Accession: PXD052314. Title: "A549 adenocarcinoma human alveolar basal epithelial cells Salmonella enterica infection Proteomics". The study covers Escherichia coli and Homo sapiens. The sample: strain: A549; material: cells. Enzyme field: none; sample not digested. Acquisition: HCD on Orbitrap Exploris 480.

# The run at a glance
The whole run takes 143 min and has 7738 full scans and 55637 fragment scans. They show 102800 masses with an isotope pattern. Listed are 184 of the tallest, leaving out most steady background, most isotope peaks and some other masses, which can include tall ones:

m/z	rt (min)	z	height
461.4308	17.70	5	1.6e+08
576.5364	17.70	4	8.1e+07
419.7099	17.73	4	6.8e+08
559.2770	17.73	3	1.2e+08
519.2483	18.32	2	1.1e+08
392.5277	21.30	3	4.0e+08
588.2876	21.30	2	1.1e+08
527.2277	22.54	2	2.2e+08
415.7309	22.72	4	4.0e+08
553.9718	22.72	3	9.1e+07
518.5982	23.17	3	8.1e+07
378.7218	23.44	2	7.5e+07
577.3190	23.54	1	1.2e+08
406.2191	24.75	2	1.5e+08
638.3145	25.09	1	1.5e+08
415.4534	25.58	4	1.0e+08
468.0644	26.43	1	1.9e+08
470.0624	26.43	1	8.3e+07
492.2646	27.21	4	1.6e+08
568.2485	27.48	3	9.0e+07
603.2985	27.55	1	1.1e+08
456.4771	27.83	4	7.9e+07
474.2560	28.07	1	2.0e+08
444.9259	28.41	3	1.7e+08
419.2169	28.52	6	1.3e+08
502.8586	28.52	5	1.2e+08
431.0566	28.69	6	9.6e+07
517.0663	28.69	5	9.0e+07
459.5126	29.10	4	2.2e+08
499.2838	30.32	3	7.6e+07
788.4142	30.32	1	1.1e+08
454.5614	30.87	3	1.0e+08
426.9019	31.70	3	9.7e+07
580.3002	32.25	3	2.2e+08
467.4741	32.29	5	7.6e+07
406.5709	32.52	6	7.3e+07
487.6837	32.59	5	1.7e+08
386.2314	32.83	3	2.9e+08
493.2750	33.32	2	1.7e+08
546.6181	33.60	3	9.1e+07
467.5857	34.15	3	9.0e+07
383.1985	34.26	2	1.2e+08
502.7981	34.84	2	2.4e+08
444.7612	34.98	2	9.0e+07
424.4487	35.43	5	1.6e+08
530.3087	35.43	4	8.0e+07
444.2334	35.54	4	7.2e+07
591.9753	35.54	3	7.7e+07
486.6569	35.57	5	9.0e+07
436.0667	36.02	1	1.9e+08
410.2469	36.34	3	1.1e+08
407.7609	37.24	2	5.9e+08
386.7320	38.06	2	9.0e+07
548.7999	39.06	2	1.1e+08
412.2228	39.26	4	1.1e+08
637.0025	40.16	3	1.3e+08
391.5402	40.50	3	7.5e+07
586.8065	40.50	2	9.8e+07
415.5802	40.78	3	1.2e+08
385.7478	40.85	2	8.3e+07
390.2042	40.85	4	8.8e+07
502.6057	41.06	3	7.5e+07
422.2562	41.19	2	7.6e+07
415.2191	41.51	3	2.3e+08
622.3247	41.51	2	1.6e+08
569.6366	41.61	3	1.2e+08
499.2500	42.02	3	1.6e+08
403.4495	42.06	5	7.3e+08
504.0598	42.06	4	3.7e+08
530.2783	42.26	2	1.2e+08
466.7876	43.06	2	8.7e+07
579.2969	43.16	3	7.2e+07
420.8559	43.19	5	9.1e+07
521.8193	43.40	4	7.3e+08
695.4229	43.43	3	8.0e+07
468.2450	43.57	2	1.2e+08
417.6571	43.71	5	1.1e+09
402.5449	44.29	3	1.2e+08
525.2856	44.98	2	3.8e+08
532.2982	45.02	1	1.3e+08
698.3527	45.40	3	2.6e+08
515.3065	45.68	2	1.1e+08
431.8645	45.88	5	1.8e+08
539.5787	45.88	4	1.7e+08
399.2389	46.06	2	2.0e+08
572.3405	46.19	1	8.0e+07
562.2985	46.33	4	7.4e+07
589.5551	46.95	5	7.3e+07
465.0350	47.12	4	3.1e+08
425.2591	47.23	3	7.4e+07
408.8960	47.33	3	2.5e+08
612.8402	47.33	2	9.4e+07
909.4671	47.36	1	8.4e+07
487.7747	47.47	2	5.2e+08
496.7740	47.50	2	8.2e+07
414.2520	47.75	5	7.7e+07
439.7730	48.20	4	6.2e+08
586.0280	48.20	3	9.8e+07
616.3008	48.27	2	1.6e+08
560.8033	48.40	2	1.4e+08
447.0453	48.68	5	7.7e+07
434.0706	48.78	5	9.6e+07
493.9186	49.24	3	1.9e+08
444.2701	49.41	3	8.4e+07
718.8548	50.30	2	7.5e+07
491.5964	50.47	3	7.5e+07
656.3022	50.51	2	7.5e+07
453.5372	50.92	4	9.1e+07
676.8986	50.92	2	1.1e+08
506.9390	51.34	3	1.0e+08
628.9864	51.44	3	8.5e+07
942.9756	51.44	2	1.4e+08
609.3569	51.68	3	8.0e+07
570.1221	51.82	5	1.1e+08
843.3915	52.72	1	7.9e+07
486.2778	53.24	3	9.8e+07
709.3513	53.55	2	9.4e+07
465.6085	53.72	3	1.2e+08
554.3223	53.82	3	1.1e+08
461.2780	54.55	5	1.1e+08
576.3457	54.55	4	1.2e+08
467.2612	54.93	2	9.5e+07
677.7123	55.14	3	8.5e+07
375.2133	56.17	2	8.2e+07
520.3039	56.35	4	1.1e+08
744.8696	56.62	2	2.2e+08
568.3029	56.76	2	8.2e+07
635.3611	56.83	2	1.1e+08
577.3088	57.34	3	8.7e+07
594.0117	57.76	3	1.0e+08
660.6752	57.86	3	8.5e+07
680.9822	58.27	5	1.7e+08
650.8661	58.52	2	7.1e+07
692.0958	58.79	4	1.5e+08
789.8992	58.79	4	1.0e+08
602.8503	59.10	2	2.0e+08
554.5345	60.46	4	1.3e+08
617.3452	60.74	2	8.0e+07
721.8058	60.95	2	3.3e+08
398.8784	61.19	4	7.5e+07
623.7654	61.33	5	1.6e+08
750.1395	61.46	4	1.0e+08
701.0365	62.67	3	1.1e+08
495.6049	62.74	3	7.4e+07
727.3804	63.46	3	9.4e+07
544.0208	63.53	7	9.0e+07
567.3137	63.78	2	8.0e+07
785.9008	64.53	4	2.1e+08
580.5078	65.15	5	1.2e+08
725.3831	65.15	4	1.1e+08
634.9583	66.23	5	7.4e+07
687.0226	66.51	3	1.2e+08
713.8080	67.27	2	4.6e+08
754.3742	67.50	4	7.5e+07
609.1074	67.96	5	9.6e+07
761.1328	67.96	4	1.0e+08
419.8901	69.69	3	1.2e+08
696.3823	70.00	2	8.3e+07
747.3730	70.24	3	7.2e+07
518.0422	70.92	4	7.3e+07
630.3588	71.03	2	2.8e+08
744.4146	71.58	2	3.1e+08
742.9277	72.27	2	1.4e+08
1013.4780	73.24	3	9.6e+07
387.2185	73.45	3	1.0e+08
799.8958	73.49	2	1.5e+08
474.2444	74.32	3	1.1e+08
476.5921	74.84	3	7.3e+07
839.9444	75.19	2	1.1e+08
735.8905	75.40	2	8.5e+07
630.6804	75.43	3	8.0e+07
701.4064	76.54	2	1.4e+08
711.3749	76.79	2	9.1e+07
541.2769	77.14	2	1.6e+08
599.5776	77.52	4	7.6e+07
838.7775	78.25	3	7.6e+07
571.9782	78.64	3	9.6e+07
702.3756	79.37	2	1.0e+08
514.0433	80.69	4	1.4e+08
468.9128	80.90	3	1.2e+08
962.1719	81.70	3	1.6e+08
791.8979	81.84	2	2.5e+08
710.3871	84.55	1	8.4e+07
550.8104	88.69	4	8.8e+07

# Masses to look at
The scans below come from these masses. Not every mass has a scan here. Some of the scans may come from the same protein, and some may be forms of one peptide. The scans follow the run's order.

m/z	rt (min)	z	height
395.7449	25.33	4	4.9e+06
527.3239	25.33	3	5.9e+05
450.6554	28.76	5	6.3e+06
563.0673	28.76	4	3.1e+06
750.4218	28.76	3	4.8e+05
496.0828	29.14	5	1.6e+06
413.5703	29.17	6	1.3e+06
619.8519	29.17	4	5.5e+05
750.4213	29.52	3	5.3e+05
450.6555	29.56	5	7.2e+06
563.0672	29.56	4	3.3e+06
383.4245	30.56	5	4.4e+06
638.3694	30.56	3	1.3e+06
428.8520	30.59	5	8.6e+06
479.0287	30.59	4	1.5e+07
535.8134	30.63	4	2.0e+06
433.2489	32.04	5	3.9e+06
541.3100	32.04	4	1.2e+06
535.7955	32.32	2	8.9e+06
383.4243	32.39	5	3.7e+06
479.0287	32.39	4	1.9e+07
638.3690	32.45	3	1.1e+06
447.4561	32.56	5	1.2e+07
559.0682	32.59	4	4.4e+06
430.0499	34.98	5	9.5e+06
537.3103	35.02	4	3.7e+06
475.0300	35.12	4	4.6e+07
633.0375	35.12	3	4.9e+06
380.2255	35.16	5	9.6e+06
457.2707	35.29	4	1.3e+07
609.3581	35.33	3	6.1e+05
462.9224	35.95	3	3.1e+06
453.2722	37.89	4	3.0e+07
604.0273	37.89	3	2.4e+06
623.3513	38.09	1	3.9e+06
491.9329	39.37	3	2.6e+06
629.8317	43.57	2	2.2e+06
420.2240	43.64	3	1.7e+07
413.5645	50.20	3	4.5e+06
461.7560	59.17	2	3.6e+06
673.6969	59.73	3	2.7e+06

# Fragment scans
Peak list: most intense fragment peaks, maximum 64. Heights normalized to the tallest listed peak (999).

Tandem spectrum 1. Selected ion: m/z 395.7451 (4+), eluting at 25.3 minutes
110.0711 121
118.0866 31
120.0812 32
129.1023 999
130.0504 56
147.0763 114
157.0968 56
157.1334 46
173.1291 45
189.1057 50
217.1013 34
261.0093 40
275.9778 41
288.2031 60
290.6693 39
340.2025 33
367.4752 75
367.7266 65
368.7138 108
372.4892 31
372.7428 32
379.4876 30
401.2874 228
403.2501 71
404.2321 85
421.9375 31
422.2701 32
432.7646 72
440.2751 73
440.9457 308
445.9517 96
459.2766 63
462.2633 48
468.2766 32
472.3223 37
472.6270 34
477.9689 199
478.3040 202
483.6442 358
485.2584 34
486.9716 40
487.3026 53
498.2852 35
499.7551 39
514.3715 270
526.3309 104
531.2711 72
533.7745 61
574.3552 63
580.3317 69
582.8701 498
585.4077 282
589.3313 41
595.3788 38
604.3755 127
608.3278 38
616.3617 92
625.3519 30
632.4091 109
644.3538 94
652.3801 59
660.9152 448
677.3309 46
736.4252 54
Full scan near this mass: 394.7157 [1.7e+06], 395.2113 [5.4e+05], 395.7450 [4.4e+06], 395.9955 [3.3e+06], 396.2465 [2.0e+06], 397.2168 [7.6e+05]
Potential peptides:
  MKGVGTRHKALIRI (high)
Assignments: y2 at 288.2031; y3 at 401.2874; y4 at 514.3715; y5 at 585.4077; y10^2 at 582.8701; y11^2 at 632.4091; y11^3 at 421.9375; y12^2 at 660.9152; y12^3 at 440.9457; y13^3 at 483.6442; b9^2 at 498.2852; y10-17^2 at 574.3552; GV-28 internal at 129.1023; GV internal at 157.0968; Imm-H at 110.0711; y11^3 13C at 422.2701

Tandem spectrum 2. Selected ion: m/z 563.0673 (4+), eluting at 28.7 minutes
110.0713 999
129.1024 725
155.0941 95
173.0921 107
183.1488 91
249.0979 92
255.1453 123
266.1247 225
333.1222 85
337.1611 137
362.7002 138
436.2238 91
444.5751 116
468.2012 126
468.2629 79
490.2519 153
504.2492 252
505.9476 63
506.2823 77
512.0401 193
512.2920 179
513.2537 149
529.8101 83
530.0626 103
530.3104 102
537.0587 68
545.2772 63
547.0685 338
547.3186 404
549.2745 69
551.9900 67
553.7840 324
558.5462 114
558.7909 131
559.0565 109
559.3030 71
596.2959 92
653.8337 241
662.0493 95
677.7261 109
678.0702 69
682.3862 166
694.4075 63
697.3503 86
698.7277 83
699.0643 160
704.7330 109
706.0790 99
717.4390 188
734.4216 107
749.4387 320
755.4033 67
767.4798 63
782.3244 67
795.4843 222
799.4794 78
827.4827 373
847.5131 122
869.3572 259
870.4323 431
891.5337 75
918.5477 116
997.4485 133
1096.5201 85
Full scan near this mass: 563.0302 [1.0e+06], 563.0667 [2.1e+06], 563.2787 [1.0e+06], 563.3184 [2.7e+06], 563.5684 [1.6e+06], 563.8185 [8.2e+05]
Potential peptides:
  HQAMKGVGTRHKALIRIM[Oxidation]VS (high)
Assignments: y6 at 734.4216; y7 at 847.5131; y8 at 918.5477; y13^2 at 749.4387; y15^2 at 827.4827; y15^3 at 551.9900; y16^2 at 891.5337; y18^3 at 662.0493; y19^3 at 704.7330; b2 at 266.1247; b3 at 337.1611; b4 at 468.2012; b5 at 596.2959; b12^3 at 444.5751; b14^3 at 505.9476; b18^3 at 682.3862; y13-64^2 at 717.4390; y15-64^2 at 795.4843; b2-17 at 249.0979; precursor-64^4 at 547.0685; IRIM[Oxidation] internal at 530.3104; Imm-H at 110.0713; b14^3 13C at 506.2823; precursor-64^4 13C at 547.3186

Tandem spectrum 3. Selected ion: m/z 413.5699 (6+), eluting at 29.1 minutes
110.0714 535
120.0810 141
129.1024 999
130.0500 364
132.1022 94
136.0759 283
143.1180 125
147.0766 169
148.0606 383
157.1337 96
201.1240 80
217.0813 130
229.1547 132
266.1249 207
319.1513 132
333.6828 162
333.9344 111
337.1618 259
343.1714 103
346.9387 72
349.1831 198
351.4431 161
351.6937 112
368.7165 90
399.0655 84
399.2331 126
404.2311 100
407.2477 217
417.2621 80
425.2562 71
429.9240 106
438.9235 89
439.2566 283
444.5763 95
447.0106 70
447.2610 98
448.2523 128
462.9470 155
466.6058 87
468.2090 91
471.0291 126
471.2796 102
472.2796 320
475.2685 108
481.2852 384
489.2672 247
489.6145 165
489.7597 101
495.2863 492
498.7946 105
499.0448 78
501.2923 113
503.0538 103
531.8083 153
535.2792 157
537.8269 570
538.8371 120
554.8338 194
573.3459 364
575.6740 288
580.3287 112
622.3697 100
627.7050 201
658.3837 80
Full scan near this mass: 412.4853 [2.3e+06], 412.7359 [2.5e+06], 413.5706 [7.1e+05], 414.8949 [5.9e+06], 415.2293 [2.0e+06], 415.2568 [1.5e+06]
Against scan 2, this peptide measures about 227.14 Da heavier. Recurring here: that scan's b2, b3 and b12^3. Moved by the same mass, divided by the ion's charge: that scan's y15^3 to 627.7050 (y17^3 here).
Potential peptides:
  HQAMKGVGTRHKALIRIMVSRS (high)
Assignments: y3 at 349.1831; y4 at 448.2523; y8^2 at 481.2852; y9^2 at 537.8269; y10^2 at 573.3459; y15^3 at 575.6740; y17^3 at 627.7050; b2 at 266.1249; b3 at 337.1618; b12^3 at 444.5763; y8-18^2 at 472.2796; b3-18 at 319.1513; Imm-H at 110.0714

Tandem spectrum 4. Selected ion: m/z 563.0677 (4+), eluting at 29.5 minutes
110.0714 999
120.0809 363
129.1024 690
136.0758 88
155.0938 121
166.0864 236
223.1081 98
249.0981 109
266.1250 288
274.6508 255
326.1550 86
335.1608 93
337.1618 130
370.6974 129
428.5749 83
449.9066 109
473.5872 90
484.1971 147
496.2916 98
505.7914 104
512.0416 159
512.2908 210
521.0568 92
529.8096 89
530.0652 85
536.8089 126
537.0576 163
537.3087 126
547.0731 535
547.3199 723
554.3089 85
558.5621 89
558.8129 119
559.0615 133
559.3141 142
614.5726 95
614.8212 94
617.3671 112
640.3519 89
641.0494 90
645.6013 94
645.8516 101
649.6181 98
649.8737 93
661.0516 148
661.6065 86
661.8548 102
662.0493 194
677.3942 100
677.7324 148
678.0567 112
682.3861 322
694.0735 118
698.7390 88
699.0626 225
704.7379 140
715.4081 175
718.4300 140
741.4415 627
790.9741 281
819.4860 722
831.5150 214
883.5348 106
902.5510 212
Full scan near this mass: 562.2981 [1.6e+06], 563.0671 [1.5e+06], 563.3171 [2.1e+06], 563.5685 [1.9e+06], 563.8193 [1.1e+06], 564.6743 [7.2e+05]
The same precursor as scan 2. A modification may sit on another residue here, which would move the fragments between the two sites. Shared peaks include scan 2's b2, b3, b18^3, y18^3 and y19^3.
Potential peptides:
  HQAM[Oxidation]KGVGTRHKALIRIMVS (high)
Assignments: y6 at 718.4300; y7 at 831.5150; y8 at 902.5510; y13^2 at 741.4415; y14^2 at 790.9741; y15^2 at 819.4860; y16^2 at 883.5348; y18^3 at 662.0493; y19^3 at 704.7379; b2 at 266.1250; b3 at 337.1618; b4 at 484.1971; b6^2 at 335.1608; b12^3 at 449.9066; b13^3 at 473.5872; b18^3 at 682.3861; b19^3 at 715.4081; b2-17 at 249.0981; b6-18^2 at 326.1550; precursor-64^4 at 547.0731; precursor-18^4 at 558.5621; precursor-17^4 at 558.8129; Imm-H at 110.0714; precursor-64^4 13C at 547.3199; precursor-17^4 13C at 559.0615; precursor-17^4 13C2 at 559.3141

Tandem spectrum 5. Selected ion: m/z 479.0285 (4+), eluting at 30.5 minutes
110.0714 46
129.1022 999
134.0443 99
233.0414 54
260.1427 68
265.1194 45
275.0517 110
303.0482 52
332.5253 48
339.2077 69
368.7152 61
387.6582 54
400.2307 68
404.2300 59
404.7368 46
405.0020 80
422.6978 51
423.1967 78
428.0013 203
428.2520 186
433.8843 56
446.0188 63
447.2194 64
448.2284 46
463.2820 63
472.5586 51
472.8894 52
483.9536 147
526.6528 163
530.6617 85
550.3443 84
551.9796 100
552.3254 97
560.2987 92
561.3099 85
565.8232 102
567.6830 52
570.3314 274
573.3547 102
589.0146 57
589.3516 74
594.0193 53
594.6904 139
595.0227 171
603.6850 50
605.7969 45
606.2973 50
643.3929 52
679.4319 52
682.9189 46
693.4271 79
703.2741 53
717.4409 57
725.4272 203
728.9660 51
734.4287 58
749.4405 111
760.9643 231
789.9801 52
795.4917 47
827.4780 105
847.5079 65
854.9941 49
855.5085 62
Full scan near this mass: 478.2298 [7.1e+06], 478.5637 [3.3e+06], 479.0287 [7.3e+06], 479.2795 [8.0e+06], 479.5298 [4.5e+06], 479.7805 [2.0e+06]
Compared with scan 2, this peptide measures about 336.16 Da lighter. The peaks in common include scan 2's y6, y7, y13^2 and y15^2. Moved by the same mass, divided by the ion's charge: scan 2's b5 to 260.1427 (b2 here), b12^3 to 332.5253 (b9^3 here), b18^3 to 570.3314 (b15^3 here).
Potential peptides:
  MKGVGTRHKALIRIM[Oxidation]VS (fairly high)
Assignments: y6 at 734.4287; y7 at 847.5079; y13^2 at 749.4405; y15^2 at 827.4780; y16^3 at 594.6904; b2 at 260.1427; b9^3 at 332.5253; b15^2 at 854.9941; b15^3 at 570.3314; y4-18 at 447.2194; y13-64^2 at 717.4409; y14-18^2 at 789.9801; Imm-H at 110.0714; y16^3 13C at 595.0227

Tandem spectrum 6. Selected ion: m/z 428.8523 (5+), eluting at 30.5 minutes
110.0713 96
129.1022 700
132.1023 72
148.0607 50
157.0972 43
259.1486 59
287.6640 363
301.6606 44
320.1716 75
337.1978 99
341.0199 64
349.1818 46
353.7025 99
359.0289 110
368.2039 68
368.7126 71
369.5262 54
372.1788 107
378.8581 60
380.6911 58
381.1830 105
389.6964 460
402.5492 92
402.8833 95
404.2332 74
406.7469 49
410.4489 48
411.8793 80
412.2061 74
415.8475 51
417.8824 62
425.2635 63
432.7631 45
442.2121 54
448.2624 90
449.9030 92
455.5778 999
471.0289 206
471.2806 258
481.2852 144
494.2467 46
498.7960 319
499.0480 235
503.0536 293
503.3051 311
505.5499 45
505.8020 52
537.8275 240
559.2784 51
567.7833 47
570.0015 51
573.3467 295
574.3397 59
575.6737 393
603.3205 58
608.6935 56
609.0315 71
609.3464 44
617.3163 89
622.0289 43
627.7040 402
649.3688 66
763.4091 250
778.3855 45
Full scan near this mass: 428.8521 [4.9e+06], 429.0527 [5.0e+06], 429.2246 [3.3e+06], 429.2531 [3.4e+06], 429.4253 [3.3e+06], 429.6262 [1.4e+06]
Relative to scan 3, the neutral mass is about 336.15 Da lighter. Recurring here: that scan's y3, y8^2, y9^2, y10^2, y15^3 and y17^3.
Potential peptides:
  MKGVGTRHKALIRIMVSRS (fairly high)
Assignments: y3 at 349.1818; y8^2 at 481.2852; y9^2 at 537.8275; y10^2 at 573.3467; y11^3 at 425.2635; y15^3 at 575.6737; y16^3 at 608.6935; y17^3 at 627.7040; Imm-H at 110.0713; y16^3 13C at 609.0315

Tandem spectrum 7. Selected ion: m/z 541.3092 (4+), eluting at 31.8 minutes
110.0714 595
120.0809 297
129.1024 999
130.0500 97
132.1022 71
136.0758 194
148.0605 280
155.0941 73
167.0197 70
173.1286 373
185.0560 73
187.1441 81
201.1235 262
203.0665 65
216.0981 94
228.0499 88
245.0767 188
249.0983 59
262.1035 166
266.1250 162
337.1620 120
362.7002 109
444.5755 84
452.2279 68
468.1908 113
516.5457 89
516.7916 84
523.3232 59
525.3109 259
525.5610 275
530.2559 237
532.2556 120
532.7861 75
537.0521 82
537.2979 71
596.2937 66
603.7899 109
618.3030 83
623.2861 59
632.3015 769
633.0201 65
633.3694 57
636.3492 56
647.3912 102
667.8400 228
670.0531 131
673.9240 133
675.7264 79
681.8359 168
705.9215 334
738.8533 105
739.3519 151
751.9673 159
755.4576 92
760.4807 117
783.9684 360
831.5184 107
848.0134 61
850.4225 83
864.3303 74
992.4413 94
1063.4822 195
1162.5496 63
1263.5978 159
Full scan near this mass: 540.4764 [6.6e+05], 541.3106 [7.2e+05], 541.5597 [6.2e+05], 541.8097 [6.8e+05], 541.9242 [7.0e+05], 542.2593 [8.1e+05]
Compared with scan 2, this peptide measures about 87.03 Da lighter. Recurring here: scan 2's b2, b3, b5 and b12^3. Moved by the same mass, divided by the ion's charge: that scan's y6 to 647.3912 (y5 here), y7 to 760.4807 (y6 here), y8 to 831.5184 (y7 here), y13^2 to 705.9215 (y12^2 here), y15^2 to 783.9684 (y14^2 here).
Potential peptides:
  HQAMKGVGTRHKALIRIM[Oxidation]V (high)
Assignments: y5 at 647.3912; y6 at 760.4807; y7 at 831.5184; y12^2 at 705.9215; y13^2 at 755.4576; y14^2 at 783.9684; y15^2 at 848.0134; y18^3 at 675.7264; b2 at 266.1250; b3 at 337.1620; b5 at 596.2937; b12^3 at 444.5755; b17^3 at 633.3694; y2-64 at 201.1235; y12-64^2 at 673.9240; y14-64^2 at 751.9673; b2-17 at 249.0983; precursor-64^4 at 525.3109; precursor-17^4 at 537.0521; Imm-H at 110.0714; precursor-64^4 13C at 525.5610; precursor-17^4 13C at 537.2979

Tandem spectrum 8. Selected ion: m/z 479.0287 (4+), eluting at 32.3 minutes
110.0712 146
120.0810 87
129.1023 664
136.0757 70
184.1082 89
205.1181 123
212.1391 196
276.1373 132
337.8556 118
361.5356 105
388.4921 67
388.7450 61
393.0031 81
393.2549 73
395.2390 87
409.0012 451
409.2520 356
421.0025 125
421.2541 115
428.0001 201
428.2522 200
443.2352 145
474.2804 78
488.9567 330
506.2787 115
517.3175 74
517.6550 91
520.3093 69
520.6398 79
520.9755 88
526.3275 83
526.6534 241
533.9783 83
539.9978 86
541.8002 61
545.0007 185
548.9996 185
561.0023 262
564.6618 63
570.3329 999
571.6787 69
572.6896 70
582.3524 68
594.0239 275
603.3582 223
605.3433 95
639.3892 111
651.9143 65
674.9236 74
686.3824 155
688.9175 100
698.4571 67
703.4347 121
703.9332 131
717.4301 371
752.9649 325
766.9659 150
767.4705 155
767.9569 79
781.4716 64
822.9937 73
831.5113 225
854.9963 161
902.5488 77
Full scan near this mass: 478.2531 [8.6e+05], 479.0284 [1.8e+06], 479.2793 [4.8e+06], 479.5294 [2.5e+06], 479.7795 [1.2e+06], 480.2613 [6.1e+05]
Against scan 4, the neutral mass is about 336.16 Da lighter. The peaks in common include that scan's y7 and y8. Moved by the same mass, divided by the ion's charge: that scan's b12^3 to 337.8556 (b9^3 here), b13^3 to 361.5356 (b10^3 here), b18^3 to 570.3329 (b15^3 here), b19^3 to 603.3582 (b16^3 here).
Potential peptides:
  M[Oxidation]KGVGTRHKALIRIMVS (high)
Assignments: y2 at 205.1181; y5 at 605.3433; y7 at 831.5113; y8 at 902.5488; b2 at 276.1373; b9^2 at 506.2787; b9^3 at 337.8556; b10^2 at 541.8002; b10^3 at 361.5356; b13^3 at 488.9567; b14^3 at 526.6534; b15^2 at 854.9963; b15^3 at 570.3329; b16^3 at 603.3582; b2-64 at 212.1391; Imm-H at 110.0712

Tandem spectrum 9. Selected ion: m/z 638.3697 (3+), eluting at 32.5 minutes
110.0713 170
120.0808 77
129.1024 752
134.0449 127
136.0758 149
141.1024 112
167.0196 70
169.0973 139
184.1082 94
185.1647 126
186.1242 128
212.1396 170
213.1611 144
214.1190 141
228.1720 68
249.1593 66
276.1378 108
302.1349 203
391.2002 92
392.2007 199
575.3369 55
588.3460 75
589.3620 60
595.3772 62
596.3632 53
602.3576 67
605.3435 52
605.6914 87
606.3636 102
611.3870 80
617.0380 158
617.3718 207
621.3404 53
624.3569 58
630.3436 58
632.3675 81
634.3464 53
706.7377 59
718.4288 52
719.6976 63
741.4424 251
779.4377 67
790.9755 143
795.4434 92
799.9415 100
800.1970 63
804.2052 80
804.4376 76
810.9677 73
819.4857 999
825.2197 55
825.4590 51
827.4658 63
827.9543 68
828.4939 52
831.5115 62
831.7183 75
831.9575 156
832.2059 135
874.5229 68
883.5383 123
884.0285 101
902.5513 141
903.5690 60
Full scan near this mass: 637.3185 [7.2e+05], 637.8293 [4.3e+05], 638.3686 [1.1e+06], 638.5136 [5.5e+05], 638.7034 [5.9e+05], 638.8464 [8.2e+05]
Same neutral mass as scan 8, at another charge and at about the same time. Shared peaks include that scan's b2, y5, y7 and y8.
Potential peptides:
  M[Oxidation]KGVGTRHKALIRIMVS (high)
Assignments: y5 at 605.3435; y6 at 718.4288; y7 at 831.5115; y8 at 902.5513; y13^2 at 741.4424; y14^2 at 790.9755; y15^2 at 819.4857; y16^2 at 883.5383; y16^3 at 589.3620; b2 at 276.1378; y15-17^2 at 810.9677; y16-18^2 at 874.5229; b2-64 at 212.1396; precursor-64^3 at 617.0380; precursor-18^3 at 632.3675; GVG internal at 214.1190; Imm-H at 110.0713; precursor-64^3 13C at 617.3718

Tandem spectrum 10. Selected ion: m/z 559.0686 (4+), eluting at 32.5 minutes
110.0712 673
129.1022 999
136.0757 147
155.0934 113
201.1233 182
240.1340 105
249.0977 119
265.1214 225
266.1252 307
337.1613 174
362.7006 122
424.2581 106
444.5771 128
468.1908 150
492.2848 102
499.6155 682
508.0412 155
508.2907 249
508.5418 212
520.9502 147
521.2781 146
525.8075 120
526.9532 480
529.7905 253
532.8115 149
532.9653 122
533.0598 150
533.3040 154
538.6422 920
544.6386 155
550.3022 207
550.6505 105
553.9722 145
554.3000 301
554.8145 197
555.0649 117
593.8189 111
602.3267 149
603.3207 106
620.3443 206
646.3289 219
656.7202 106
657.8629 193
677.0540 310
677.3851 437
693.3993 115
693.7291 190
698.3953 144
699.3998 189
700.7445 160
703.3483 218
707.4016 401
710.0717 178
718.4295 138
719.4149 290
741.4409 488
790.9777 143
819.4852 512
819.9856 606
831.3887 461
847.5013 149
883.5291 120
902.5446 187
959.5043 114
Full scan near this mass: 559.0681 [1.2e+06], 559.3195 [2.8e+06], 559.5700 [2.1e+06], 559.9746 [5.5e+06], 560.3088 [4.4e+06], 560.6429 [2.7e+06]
Compared with scan 2, the neutral mass is about 15.99 Da lighter. Recurring here: scan 2's b2, b3 and b12^3. Moved by the same mass, divided by the ion's charge: that scan's b18^3 to 677.0540, y6 to 718.4295, y8 to 902.5446, y13^2 to 741.4409, y15^2 to 819.4852.
Potential peptides:
  HQAMKGVGTRHKALIRIMVS (high)
Assignments: y6 at 718.4295; y8 at 902.5446; y13^2 at 741.4409; y14^2 at 790.9777; y15^2 at 819.4852; y16^2 at 883.5291; y18^3 at 656.7202; y19^3 at 699.3998; b2 at 266.1252; b3 at 337.1613; b12^3 at 444.5771; b18^3 at 677.0540; b19^3 at 710.0717; b2-17 at 249.0977; precursor-17^4 at 554.8145; Imm-H at 110.0712; precursor-17^4 13C at 555.0649; b18^3 13C at 677.3851; y15^2 13C at 819.9856

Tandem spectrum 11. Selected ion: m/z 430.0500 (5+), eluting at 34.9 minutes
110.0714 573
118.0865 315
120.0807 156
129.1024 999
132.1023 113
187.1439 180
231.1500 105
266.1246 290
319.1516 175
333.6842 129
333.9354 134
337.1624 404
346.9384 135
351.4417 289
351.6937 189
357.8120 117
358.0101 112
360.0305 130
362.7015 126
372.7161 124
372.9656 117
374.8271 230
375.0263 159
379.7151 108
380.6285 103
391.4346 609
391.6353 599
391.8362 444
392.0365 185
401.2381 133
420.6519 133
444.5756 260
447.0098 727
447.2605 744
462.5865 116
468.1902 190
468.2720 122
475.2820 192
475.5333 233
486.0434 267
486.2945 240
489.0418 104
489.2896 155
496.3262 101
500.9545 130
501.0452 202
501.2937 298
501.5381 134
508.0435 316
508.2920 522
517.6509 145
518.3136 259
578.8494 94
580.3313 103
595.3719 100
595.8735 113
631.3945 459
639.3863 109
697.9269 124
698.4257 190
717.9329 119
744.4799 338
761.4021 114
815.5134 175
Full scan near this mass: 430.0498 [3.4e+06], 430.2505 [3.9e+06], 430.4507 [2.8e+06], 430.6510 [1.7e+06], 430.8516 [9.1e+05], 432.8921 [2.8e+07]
Against scan 7, this peptide measures about 15.99 Da lighter. Recurring here: that scan's b2, b3 and b12^3. Moved by the same mass, divided by the ion's charge: scan 7's y5 to 631.3945, y6 to 744.4799, y7 to 815.5134, y12^2 to 697.9269.
Potential peptides:
  HQAMKGVGTRHKALIRIMV (high)
Assignments: y1 at 118.0865; y4 at 518.3136; y5 at 631.3945; y6 at 744.4799; y7 at 815.5134; y12^2 at 697.9269; y14^3 at 517.6509; b2 at 266.1246; b3 at 337.1624; b12^3 at 444.5756; b3-18 at 319.1516; Imm-H at 110.0714; y12^2 13C at 698.4257

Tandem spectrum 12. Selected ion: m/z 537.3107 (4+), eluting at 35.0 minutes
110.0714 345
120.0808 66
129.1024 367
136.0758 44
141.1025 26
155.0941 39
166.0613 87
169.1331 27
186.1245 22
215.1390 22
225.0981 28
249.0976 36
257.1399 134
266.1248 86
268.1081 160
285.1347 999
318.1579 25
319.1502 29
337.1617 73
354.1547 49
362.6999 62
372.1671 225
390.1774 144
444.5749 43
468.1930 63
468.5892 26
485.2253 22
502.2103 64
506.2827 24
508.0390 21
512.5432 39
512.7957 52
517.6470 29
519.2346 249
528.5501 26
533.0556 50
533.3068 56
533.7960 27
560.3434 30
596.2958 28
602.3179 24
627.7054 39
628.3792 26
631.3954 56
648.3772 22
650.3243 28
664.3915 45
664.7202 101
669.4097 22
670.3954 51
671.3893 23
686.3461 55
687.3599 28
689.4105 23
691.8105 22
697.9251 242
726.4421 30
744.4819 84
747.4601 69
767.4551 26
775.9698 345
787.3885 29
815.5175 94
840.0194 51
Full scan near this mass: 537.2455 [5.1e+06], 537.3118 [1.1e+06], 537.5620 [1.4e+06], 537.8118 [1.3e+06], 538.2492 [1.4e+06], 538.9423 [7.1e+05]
The same neutral mass as scan 11, at another charge and at about the same time. The peaks in common include scan 11's b2, b3, b12^3, y5, y6, y7, y12^2 and y14^3.
Potential peptides:
  HQAMKGVGTRHKALIRIMV (high)
Assignments: y5 at 631.3954; y6 at 744.4819; y7 at 815.5175; y11^2 at 669.4097; y12^2 at 697.9251; y13^2 at 747.4601; y14^2 at 775.9698; y14^3 at 517.6470; y15^2 at 840.0194; y15^3 at 560.3434; y17^3 at 627.7054; y18^3 at 670.3954; b2 at 266.1248; b3 at 337.1617; b5 at 596.2958; b11^2 at 602.3179; b12^3 at 444.5749; y12-17^2 at 689.4105; y14-17^2 at 767.4551; b2-17 at 249.0976; b3-18 at 319.1502; b6-18^2 at 318.1579; precursor-17^4 at 533.0556; Imm-H at 110.0714; precursor-17^4 13C at 533.3068

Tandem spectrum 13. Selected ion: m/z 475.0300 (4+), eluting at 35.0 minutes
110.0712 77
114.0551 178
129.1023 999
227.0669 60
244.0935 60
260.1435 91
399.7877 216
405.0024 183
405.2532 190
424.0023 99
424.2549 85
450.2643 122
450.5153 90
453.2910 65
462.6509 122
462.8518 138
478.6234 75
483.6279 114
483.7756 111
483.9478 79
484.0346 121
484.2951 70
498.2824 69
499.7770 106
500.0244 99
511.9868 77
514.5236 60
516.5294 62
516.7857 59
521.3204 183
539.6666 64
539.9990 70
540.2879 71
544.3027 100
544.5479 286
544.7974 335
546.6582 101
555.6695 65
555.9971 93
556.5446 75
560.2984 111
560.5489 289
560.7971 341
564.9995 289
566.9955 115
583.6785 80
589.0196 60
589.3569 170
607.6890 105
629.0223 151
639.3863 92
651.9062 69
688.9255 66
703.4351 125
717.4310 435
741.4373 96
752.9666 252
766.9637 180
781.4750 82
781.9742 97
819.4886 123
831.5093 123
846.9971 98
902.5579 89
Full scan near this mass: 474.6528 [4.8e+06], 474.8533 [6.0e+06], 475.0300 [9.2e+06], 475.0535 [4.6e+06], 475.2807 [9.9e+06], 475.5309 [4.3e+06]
Against scan 5, this peptide measures about 15.99 Da lighter. The peaks in common include that scan's b2. Shifted by that mass, divided by the ion's charge: scan 5's b15^2 to 846.9971, b15^3 to 564.9995, y7 to 831.5093, y13^2 to 741.4373, y15^2 to 819.4886.
Potential peptides:
  MKGVGTRHKALIRIMVS (high)
Assignments: y7 at 831.5093; y8 at 902.5579; y13^2 at 741.4373; y15^2 at 819.4886; y15^3 at 546.6582; y16^3 at 589.3569; b2 at 260.1435; b9^2 at 498.2824; b13^3 at 483.6279; b14^2 at 781.4750; b14^3 at 521.3204; b15^2 at 846.9971; b15^3 at 564.9995; y14-18^2 at 781.9742; Imm-H at 110.0712

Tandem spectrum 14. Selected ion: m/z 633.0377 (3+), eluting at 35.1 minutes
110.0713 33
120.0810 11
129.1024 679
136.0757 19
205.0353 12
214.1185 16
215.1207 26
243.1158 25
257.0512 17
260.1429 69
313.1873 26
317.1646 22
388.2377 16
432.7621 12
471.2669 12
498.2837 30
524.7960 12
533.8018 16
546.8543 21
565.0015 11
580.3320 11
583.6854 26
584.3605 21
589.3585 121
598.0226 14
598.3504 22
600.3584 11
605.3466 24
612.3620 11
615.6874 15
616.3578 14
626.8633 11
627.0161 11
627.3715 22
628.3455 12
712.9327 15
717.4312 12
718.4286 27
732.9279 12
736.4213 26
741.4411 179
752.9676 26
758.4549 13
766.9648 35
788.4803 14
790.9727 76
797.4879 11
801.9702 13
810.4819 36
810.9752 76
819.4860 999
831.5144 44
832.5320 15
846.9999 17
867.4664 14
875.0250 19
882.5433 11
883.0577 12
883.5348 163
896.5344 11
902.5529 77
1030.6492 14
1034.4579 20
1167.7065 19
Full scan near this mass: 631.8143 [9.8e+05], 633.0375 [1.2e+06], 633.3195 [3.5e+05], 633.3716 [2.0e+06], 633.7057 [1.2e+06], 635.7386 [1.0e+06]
The same neutral mass as scan 13, at another charge and at about the same time. Recurring here: scan 13's b2, b9^2, b15^2, y7, y8, y13^2, y15^2 and y16^3.
Potential peptides:
  MKGVGTRHKALIRIMVS (high)
Assignments: y5 at 605.3466; y6 at 718.4286; y7 at 831.5144; y8 at 902.5529; y9 at 1030.6492; y10 at 1167.7065; y10^2 at 584.3605; y12^2 at 712.9327; y13^2 at 741.4411; y14^2 at 790.9727; y15^2 at 819.4860; y16^2 at 883.5348; y16^3 at 589.3585; b2 at 260.1429; b3 at 317.1646; b8 at 867.4664; b9^2 at 498.2837; b10^2 at 533.8018; b15^2 at 846.9999; b16^2 at 896.5344; y13-17^2 at 732.9279; y15-18^2 at 810.4819; y15-17^2 at 810.9752; y16-17^2 at 875.0250; b2-17 at 243.1158; b10-18^2 at 524.7960; GVG internal at 214.1185; Imm-H at 110.0713

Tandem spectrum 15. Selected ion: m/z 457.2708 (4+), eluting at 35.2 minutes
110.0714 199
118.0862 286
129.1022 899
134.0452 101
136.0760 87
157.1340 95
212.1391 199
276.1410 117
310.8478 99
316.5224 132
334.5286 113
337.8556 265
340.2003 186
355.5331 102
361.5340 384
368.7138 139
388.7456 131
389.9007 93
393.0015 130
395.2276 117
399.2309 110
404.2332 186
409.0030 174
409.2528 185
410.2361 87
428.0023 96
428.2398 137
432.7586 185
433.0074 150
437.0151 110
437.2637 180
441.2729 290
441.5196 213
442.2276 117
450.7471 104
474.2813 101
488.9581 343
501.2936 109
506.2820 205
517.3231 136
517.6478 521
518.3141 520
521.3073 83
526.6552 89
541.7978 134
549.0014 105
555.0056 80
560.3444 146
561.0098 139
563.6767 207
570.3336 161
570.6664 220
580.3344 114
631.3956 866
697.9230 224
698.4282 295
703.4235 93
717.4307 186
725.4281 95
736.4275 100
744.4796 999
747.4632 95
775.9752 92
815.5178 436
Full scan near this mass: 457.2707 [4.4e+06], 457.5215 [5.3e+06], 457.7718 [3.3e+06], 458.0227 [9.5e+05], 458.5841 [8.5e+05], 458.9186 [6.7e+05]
Against scan 8, the neutral mass is about 87.03 Da lighter. Recurring here: scan 8's b2, b9^2, b9^3, b10^2, b10^3, b13^3, b14^3 and b15^3. Moved by the same mass: that scan's y2 to 118.0862 (y1 here), y5 to 518.3141 (y4 here), y7 to 744.4796 (y6 here), y8 to 815.5178 (y7 here).
Potential peptides:
  M[Oxidation]KGVGTRHKALIRIMV (high)
Assignments: y1 at 118.0862; y4 at 518.3141; y5 at 631.3956; y6 at 744.4796; y7 at 815.5178; y12^2 at 697.9230; y13^2 at 747.4632; y14^2 at 775.9752; y14^3 at 517.6478; y15^3 at 560.3444; b2 at 276.1410; b8^2 at 442.2276; b9^2 at 506.2820; b9^3 at 337.8556; b10^2 at 541.7978; b10^3 at 361.5340; b11^3 at 399.2309; b13^3 at 488.9581; b14^3 at 526.6552; b15^3 at 570.3336; y4-17 at 501.2936; b2-64 at 212.1391; precursor-64^4 at 441.2729; Imm-H at 110.0714; precursor-64^4 13C at 441.5196; b15^3 13C at 570.6664; y12^2 13C at 698.4282

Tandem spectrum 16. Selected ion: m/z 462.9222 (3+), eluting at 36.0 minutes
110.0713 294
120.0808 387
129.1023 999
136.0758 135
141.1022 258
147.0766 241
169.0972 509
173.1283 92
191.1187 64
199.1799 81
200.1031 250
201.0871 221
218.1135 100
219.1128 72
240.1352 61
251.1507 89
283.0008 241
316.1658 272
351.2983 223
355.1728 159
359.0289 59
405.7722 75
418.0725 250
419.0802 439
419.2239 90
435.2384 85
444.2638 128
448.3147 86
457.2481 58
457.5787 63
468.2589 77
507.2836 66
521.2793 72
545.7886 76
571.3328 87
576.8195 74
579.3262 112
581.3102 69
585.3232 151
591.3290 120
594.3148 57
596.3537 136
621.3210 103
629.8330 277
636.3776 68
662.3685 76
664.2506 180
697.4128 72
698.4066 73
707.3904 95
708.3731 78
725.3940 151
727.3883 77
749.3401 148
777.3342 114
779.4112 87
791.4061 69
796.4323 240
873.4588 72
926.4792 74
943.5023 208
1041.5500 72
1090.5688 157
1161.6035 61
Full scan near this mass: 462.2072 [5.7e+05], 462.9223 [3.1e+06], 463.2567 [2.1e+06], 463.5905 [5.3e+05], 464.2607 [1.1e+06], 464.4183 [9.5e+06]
Potential peptides:
  KPAFFAEKLHQA (high)
Assignments: y2 at 218.1135; y3 at 355.1728; y4 at 468.2589; y5 at 596.3537; y6 at 725.3940; y7 at 796.4323; y8 at 943.5023; y9 at 1090.5688; y9^2 at 545.7886; y10 at 1161.6035; y10^2 at 581.3102; y11^2 at 629.8330; b4 at 444.2638; b5 at 591.3290; b6 at 662.3685; b7 at 791.4061; b10^2 at 585.3232; y2-18 at 200.1031; y2-17 at 201.0871; y5-17 at 579.3262; y6-18 at 707.3904; y6-17 at 708.3731; y7-17 at 779.4112; y8-17 at 926.4792; y11-17^2 at 621.3210; b10-17^2 at 576.8195; precursor-17^3 at 457.2481; PAF internal at 316.1658; Imm-H at 110.0713; Imm-F at 120.0808; precursor-17^3 13C at 457.5787

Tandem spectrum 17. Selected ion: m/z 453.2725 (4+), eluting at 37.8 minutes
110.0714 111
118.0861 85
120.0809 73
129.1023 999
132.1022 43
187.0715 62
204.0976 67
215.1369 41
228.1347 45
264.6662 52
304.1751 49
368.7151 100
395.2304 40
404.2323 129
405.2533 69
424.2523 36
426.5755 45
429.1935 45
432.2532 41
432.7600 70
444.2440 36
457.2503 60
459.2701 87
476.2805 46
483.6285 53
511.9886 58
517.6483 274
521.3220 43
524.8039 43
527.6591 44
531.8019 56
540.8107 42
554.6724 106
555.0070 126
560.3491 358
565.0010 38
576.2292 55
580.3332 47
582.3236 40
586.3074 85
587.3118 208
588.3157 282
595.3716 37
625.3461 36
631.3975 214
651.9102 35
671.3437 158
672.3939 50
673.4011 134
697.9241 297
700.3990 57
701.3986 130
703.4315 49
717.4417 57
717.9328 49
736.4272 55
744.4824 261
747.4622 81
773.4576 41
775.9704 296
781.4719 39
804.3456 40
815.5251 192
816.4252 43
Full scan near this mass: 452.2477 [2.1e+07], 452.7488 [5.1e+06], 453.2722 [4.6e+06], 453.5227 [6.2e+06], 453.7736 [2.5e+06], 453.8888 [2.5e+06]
Compared with scan 15, the neutral mass is about 15.99 Da lighter. The peaks in common include that scan's y5, y6, y7, y12^2, y13^2, y14^2, y14^3 and y15^3. Shifted by that mass, divided by the ion's charge: scan 15's b13^3 to 483.6285, b14^3 to 521.3220, b15^3 to 565.0010.
Potential peptides:
  MKGVGTRHKALIRIMV (high)
Assignments: y1 at 118.0861; y5 at 631.3975; y6 at 744.4824; y7 at 815.5251; y12^2 at 697.9241; y13^2 at 747.4622; y14^2 at 775.9704; y14^3 at 517.6483; y15^3 at 560.3491; b13^3 at 483.6285; b14^2 at 781.4719; b14^3 at 521.3220; b15^3 at 565.0010; b10-18^2 at 524.8039; Imm-H at 110.0714
Apparently also in the isolation window: SNRVVDLM[Oxidation]AHMA/3 at m/z 453.89, with y4 at 429.1935; b4 at 457.2503; y5 at 576.2292; b6 at 671.3437

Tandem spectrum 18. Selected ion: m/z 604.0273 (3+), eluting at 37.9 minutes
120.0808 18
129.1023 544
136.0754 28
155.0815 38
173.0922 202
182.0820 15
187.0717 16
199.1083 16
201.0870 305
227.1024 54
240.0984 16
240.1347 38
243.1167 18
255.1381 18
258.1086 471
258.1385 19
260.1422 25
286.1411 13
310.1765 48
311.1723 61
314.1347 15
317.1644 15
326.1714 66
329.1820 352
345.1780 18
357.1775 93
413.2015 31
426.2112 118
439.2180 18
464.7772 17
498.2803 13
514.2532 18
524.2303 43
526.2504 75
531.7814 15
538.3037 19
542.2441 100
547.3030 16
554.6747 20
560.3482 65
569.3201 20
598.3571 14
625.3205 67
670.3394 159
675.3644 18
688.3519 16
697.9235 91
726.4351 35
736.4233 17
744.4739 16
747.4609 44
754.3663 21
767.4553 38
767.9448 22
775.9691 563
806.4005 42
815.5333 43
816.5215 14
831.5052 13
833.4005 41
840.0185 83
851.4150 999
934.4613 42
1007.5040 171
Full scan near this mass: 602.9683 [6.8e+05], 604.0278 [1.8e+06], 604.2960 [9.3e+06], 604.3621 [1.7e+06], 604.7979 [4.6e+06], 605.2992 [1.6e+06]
The same neutral mass as scan 17, in a different charge state and at about the same time. Shared peaks include scan 17's y6, y12^2, y13^2, y14^2 and y15^3.
Potential peptides:
  MKGVGTRHKALIRIMV (fairly high)
Assignments: y6 at 744.4739; y12^2 at 697.9235; y13^2 at 747.4609; y14^2 at 775.9691; y15^2 at 840.0185; y15^3 at 560.3482; b2 at 260.1422; b3 at 317.1644; b9^2 at 498.2803; y14-17^2 at 767.4553; y15-17^2 at 831.5052; b2-17 at 243.1167; precursor-17^3 at 598.3571
Apparently also in the isolation window: AEGVPEVSEKY/2 at m/z 604.30, with y1 at 182.0820; b2 at 201.0870; b3 at 258.1086; y2 at 310.1765; b4 at 357.1775; y3 at 439.2180; y4 at 526.2504; y5 at 625.3205; y6 at 754.3663; y7 at 851.4150; y9 at 1007.5040

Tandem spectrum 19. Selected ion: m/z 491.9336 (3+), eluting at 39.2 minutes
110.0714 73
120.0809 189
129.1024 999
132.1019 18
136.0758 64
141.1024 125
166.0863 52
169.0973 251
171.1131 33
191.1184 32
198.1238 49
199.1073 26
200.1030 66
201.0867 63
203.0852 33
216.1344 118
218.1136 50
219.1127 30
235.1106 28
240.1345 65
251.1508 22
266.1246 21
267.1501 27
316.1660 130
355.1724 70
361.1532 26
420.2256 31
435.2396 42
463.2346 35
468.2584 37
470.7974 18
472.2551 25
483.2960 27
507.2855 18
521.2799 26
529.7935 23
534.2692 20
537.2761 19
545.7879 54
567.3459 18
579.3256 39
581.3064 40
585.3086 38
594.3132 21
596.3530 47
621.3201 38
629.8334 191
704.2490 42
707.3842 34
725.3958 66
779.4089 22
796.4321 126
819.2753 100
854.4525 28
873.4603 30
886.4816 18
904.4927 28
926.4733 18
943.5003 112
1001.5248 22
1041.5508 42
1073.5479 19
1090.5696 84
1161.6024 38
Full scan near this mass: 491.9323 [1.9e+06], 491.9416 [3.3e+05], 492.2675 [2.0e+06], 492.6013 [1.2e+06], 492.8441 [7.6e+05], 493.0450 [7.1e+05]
Compared with scan 16, this peptide measures about 87.03 Da heavier. Recurring here: scan 16's y6, y7, y8, y9, y9^2, y10, y10^2 and y11^2.
Potential peptides:
  SKPAFFAEKLHQA (high)
Assignments: y2 at 218.1136; y3 at 355.1724; y4 at 468.2584; y5 at 596.3530; y6 at 725.3958; y7 at 796.4321; y8 at 943.5003; y8^2 at 472.2551; y9 at 1090.5696; y9^2 at 545.7879; y10 at 1161.6024; y10^2 at 581.3064; y11^2 at 629.8334; y11^3 at 420.2256; b2 at 216.1344; y2-18 at 200.1030; y2-17 at 201.0867; y5-17 at 579.3256; y6-18 at 707.3842; y7-17 at 779.4089; y8-17 at 926.4733; y9-17 at 1073.5479; y9-17^2 at 537.2761; y11-17^2 at 621.3201; b2-18 at 198.1238; b2-17 at 199.1073; PAF internal at 316.1660; PAFF internal at 463.2346; PAFFA internal at 534.2692; Imm-H at 110.0714; Imm-F at 120.0809

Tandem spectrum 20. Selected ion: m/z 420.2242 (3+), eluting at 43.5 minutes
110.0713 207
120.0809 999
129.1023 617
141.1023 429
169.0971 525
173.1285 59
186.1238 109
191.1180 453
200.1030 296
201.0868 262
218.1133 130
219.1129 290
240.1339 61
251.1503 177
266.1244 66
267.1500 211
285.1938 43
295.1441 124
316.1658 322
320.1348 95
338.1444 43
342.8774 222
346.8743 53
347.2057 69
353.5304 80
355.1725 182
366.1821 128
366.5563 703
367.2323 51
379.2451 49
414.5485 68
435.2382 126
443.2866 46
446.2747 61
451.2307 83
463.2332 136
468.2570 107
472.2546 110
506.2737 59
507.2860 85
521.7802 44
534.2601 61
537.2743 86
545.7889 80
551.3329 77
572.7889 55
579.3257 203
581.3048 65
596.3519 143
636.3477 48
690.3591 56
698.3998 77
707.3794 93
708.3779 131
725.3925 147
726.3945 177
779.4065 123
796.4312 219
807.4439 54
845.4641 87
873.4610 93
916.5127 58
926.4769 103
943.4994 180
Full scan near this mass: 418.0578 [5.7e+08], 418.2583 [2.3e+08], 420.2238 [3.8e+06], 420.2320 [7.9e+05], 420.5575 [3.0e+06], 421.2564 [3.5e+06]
Against scan 16, the neutral mass is about 128.09 Da lighter. The peaks in common include that scan's y3, y4, y5, y6, y7, y8, y9^2 and y10^2. Moved by the same mass: that scan's b4 to 316.1658 (b3 here), b5 to 463.2332 (b4 here).
Potential peptides:
  PAFFAEKLHQA (high)
Assignments: y2 at 218.1133; y3 at 355.1725; y4 at 468.2570; y5 at 596.3519; y6 at 725.3925; y7 at 796.4312; y8 at 943.4994; y8^2 at 472.2546; y9^2 at 545.7889; y10^2 at 581.3048; b2 at 169.0971; b3 at 316.1658; b4 at 463.2332; y2-18 at 200.1030; y2-17 at 201.0868; y3-17 at 338.1444; y4-17 at 451.2307; y5-17 at 579.3257; y6-18 at 707.3794; y7-17 at 779.4065; y8-17 at 926.4769; y9-17^2 at 537.2743; y10-17^2 at 572.7889; a2 at 141.1023; a4 at 435.2382; precursor-17^3 at 414.5485; AF-28 internal at 191.1180; AF internal at 219.1129; LH internal at 251.1503; HQ internal at 266.1244; FF-28 internal at 267.1500; FF internal at 295.1441; AFF internal at 366.1821; KLH internal at 379.2451; Imm-H at 110.0713; Imm-F at 120.0809

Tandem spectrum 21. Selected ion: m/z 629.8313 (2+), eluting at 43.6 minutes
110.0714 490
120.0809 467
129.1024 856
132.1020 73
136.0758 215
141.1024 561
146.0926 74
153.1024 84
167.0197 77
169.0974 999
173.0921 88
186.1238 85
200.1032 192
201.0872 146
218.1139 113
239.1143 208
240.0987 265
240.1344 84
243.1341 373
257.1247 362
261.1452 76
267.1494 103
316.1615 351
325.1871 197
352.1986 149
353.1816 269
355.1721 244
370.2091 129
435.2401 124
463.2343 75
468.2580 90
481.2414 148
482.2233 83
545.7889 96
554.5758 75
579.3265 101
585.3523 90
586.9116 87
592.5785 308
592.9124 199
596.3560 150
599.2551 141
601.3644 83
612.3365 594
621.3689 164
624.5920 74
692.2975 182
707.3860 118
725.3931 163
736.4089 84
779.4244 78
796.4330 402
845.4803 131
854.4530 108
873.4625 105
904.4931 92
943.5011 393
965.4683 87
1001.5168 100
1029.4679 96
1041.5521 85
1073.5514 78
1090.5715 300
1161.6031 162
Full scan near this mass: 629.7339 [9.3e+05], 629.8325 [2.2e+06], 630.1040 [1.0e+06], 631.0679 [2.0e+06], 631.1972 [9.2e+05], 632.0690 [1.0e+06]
Same neutral mass as scan 20, at another charge and at about the same time. Shared peaks include that scan's y2, y3, y4, y5, y6, y7, y8 and y9^2.
Potential peptides:
  PAFFAEKLHQA (high)
Assignments: y2 at 218.1139; y3 at 355.1721; y4 at 468.2580; y5 at 596.3560; y6 at 725.3931; y7 at 796.4330; y8 at 943.5011; y9 at 1090.5715; y9^2 at 545.7889; y10 at 1161.6031; b2 at 169.0974; b4 at 463.2343; b8 at 904.4931; b9 at 1041.5521; y2-18 at 200.1032; y2-17 at 201.0872; y5-17 at 579.3265; y6-18 at 707.3860; y9-17 at 1073.5514; a2 at 141.1024; a4 at 435.2401; Imm-H at 110.0714; Imm-F at 120.0809

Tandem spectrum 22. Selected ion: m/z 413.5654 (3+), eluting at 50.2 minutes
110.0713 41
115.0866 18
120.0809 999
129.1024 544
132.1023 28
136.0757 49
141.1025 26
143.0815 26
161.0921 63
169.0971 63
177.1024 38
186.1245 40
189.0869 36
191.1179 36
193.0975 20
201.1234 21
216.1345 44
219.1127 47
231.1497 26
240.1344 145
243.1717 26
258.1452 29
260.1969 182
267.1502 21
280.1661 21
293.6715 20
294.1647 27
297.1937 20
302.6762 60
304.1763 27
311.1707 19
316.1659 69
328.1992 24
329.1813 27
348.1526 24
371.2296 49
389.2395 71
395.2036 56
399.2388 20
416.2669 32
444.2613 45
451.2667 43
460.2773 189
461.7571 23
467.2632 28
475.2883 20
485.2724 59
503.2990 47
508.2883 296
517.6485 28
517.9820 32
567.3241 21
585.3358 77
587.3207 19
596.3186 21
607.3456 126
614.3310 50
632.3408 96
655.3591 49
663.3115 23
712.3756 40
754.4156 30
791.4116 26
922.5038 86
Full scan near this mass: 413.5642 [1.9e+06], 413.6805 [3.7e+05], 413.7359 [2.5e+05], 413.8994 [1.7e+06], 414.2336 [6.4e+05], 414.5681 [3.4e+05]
Potential peptides:
  TSKPAFFAEKL (high)
Assignments: y1 at 132.1023; y2 at 260.1969; y3 at 389.2395; y4 at 460.2773; y5 at 607.3456; y5^2 at 304.1763; y6 at 754.4156; y8 at 922.5038; y8^2 at 461.7571; b2 at 189.0869; b5 at 485.2724; b6 at 632.3408; y2-17 at 243.1717; y3-18 at 371.2296; b5-18 at 467.2632; b6-18 at 614.3310; a2 at 161.0921; PA-28 internal at 141.1025; PA internal at 169.0971; AF-28 internal at 191.1179; SK internal at 216.1345; AF internal at 219.1127; EK-18 internal at 240.1344; EK internal at 258.1452; KPA internal at 297.1937; AEK-18 internal at 311.1707; PAF internal at 316.1659; AEK internal at 329.1813; KPAF internal at 444.2613; PAFFAE internal at 663.3115; Imm-F at 120.0809

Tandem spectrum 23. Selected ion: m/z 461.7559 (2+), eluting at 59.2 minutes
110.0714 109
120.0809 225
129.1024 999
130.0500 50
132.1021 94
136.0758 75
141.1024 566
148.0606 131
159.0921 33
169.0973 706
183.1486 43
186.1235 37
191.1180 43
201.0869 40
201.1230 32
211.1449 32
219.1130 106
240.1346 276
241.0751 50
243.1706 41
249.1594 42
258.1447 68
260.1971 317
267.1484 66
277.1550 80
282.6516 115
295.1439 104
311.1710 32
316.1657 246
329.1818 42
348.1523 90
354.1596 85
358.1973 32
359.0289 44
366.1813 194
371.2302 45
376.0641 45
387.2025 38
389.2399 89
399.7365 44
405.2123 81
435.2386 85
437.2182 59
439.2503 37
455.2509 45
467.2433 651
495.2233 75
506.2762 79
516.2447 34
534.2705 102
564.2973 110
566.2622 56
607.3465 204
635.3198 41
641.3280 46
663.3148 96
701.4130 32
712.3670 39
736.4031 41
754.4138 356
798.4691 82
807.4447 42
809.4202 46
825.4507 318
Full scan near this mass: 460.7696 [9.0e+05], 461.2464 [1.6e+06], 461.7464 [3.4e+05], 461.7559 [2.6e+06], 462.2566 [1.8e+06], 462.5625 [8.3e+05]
Relative to scan 22, this peptide measures about 316.18 Da lighter. Recurring here: scan 22's y1, y2, y3, y5 and y6. Shifted by that mass: scan 22's b5 to 169.0973 (b2 here), b6 to 316.1657 (b3 here).
Potential peptides:
  PAFFAEKL (high)
Assignments: y1 at 132.1021; y2 at 260.1971; y3 at 389.2399; y5 at 607.3465; y6 at 754.4138; y7 at 825.4507; b2 at 169.0973; b3 at 316.1657; b5 at 534.2705; b6 at 663.3148; y2-17 at 243.1706; y3-18 at 371.2302; y6-18 at 736.4031; y7-18 at 807.4447; b7-18^2 at 387.2025; a2 at 141.1024; a5 at 506.2762; a6 at 635.3198; AF-28 internal at 191.1180; AE internal at 201.0869; AF internal at 219.1130; EK-18 internal at 240.1346; EK internal at 258.1447; FF-28 internal at 267.1484; FF internal at 295.1439; AEK-18 internal at 311.1710; AEK internal at 329.1818; AFF internal at 366.1813; AFFA internal at 437.2182; FFAE internal at 495.2233; Imm-F at 120.0809

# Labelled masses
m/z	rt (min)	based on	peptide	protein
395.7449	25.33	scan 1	MKGVGTRHKALIRI	ANXA1
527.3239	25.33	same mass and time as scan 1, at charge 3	MKGVGTRHKALIRI	ANXA1
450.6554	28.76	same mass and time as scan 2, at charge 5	HQAMKGVGTRHKALIRIM[Oxidation]VS	ANXA1
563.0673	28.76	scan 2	HQAMKGVGTRHKALIRIM[Oxidation]VS	ANXA1
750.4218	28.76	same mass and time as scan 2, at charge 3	HQAMKGVGTRHKALIRIM[Oxidation]VS	ANXA1
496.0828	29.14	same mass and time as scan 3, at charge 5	HQAMKGVGTRHKALIRIMVSRS	ANXA1
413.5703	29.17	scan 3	HQAMKGVGTRHKALIRIMVSRS	ANXA1
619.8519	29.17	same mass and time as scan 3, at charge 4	HQAMKGVGTRHKALIRIMVSRS	ANXA1
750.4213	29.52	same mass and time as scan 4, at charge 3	HQAM[Oxidation]KGVGTRHKALIRIMVS	ANXA1
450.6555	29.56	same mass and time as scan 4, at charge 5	HQAM[Oxidation]KGVGTRHKALIRIMVS	ANXA1
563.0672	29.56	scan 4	HQAM[Oxidation]KGVGTRHKALIRIMVS	ANXA1
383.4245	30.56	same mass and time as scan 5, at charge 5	MKGVGTRHKALIRIM[Oxidation]VS	ANXA1
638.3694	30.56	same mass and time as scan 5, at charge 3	MKGVGTRHKALIRIM[Oxidation]VS	ANXA1
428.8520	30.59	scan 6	MKGVGTRHKALIRIMVSRS	ANXA1
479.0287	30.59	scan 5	MKGVGTRHKALIRIM[Oxidation]VS	ANXA1
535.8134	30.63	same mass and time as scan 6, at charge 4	MKGVGTRHKALIRIMVSRS	ANXA1
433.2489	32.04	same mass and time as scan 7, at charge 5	HQAMKGVGTRHKALIRIM[Oxidation]V	ANXA1
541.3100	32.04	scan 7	HQAMKGVGTRHKALIRIM[Oxidation]V	ANXA1
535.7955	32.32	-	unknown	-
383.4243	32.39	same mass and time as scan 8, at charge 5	M[Oxidation]KGVGTRHKALIRIMVS	ANXA1
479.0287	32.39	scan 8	M[Oxidation]KGVGTRHKALIRIMVS	ANXA1
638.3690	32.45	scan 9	M[Oxidation]KGVGTRHKALIRIMVS	ANXA1
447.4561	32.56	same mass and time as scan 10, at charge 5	HQAMKGVGTRHKALIRIMVS	ANXA1
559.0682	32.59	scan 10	HQAMKGVGTRHKALIRIMVS	ANXA1
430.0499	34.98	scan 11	HQAMKGVGTRHKALIRIMV	ANXA1
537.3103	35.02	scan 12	HQAMKGVGTRHKALIRIMV	ANXA1
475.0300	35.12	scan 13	MKGVGTRHKALIRIMVS	ANXA1
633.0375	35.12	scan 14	MKGVGTRHKALIRIMVS	ANXA1
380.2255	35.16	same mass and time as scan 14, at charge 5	MKGVGTRHKALIRIMVS	ANXA1
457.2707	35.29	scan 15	M[Oxidation]KGVGTRHKALIRIMV	ANXA1
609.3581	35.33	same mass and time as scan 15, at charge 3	M[Oxidation]KGVGTRHKALIRIMV	ANXA1
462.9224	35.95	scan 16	KPAFFAEKLHQA	ANXA1
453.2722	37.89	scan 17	MKGVGTRHKALIRIMV	ANXA1
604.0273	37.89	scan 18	MKGVGTRHKALIRIMV	ANXA1
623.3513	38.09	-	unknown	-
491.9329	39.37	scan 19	SKPAFFAEKLHQA	ANXA1
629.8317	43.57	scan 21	PAFFAEKLHQA	ANXA1
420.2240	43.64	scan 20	PAFFAEKLHQA	ANXA1
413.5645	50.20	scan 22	TSKPAFFAEKL	ANXA1
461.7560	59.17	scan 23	PAFFAEKL	ANXA1
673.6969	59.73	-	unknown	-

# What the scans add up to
- Scans 1, 2, 3, 4, 5, 6, 7, 8, 9, 10, 11, 12, 13, 14, 15, 16, 17, 18, 19, 20, 21, 22 and 23: 12 peptides of Annexin A1 (ANXA1, P04083). These scans cover residues 272-304 of its 346 residues.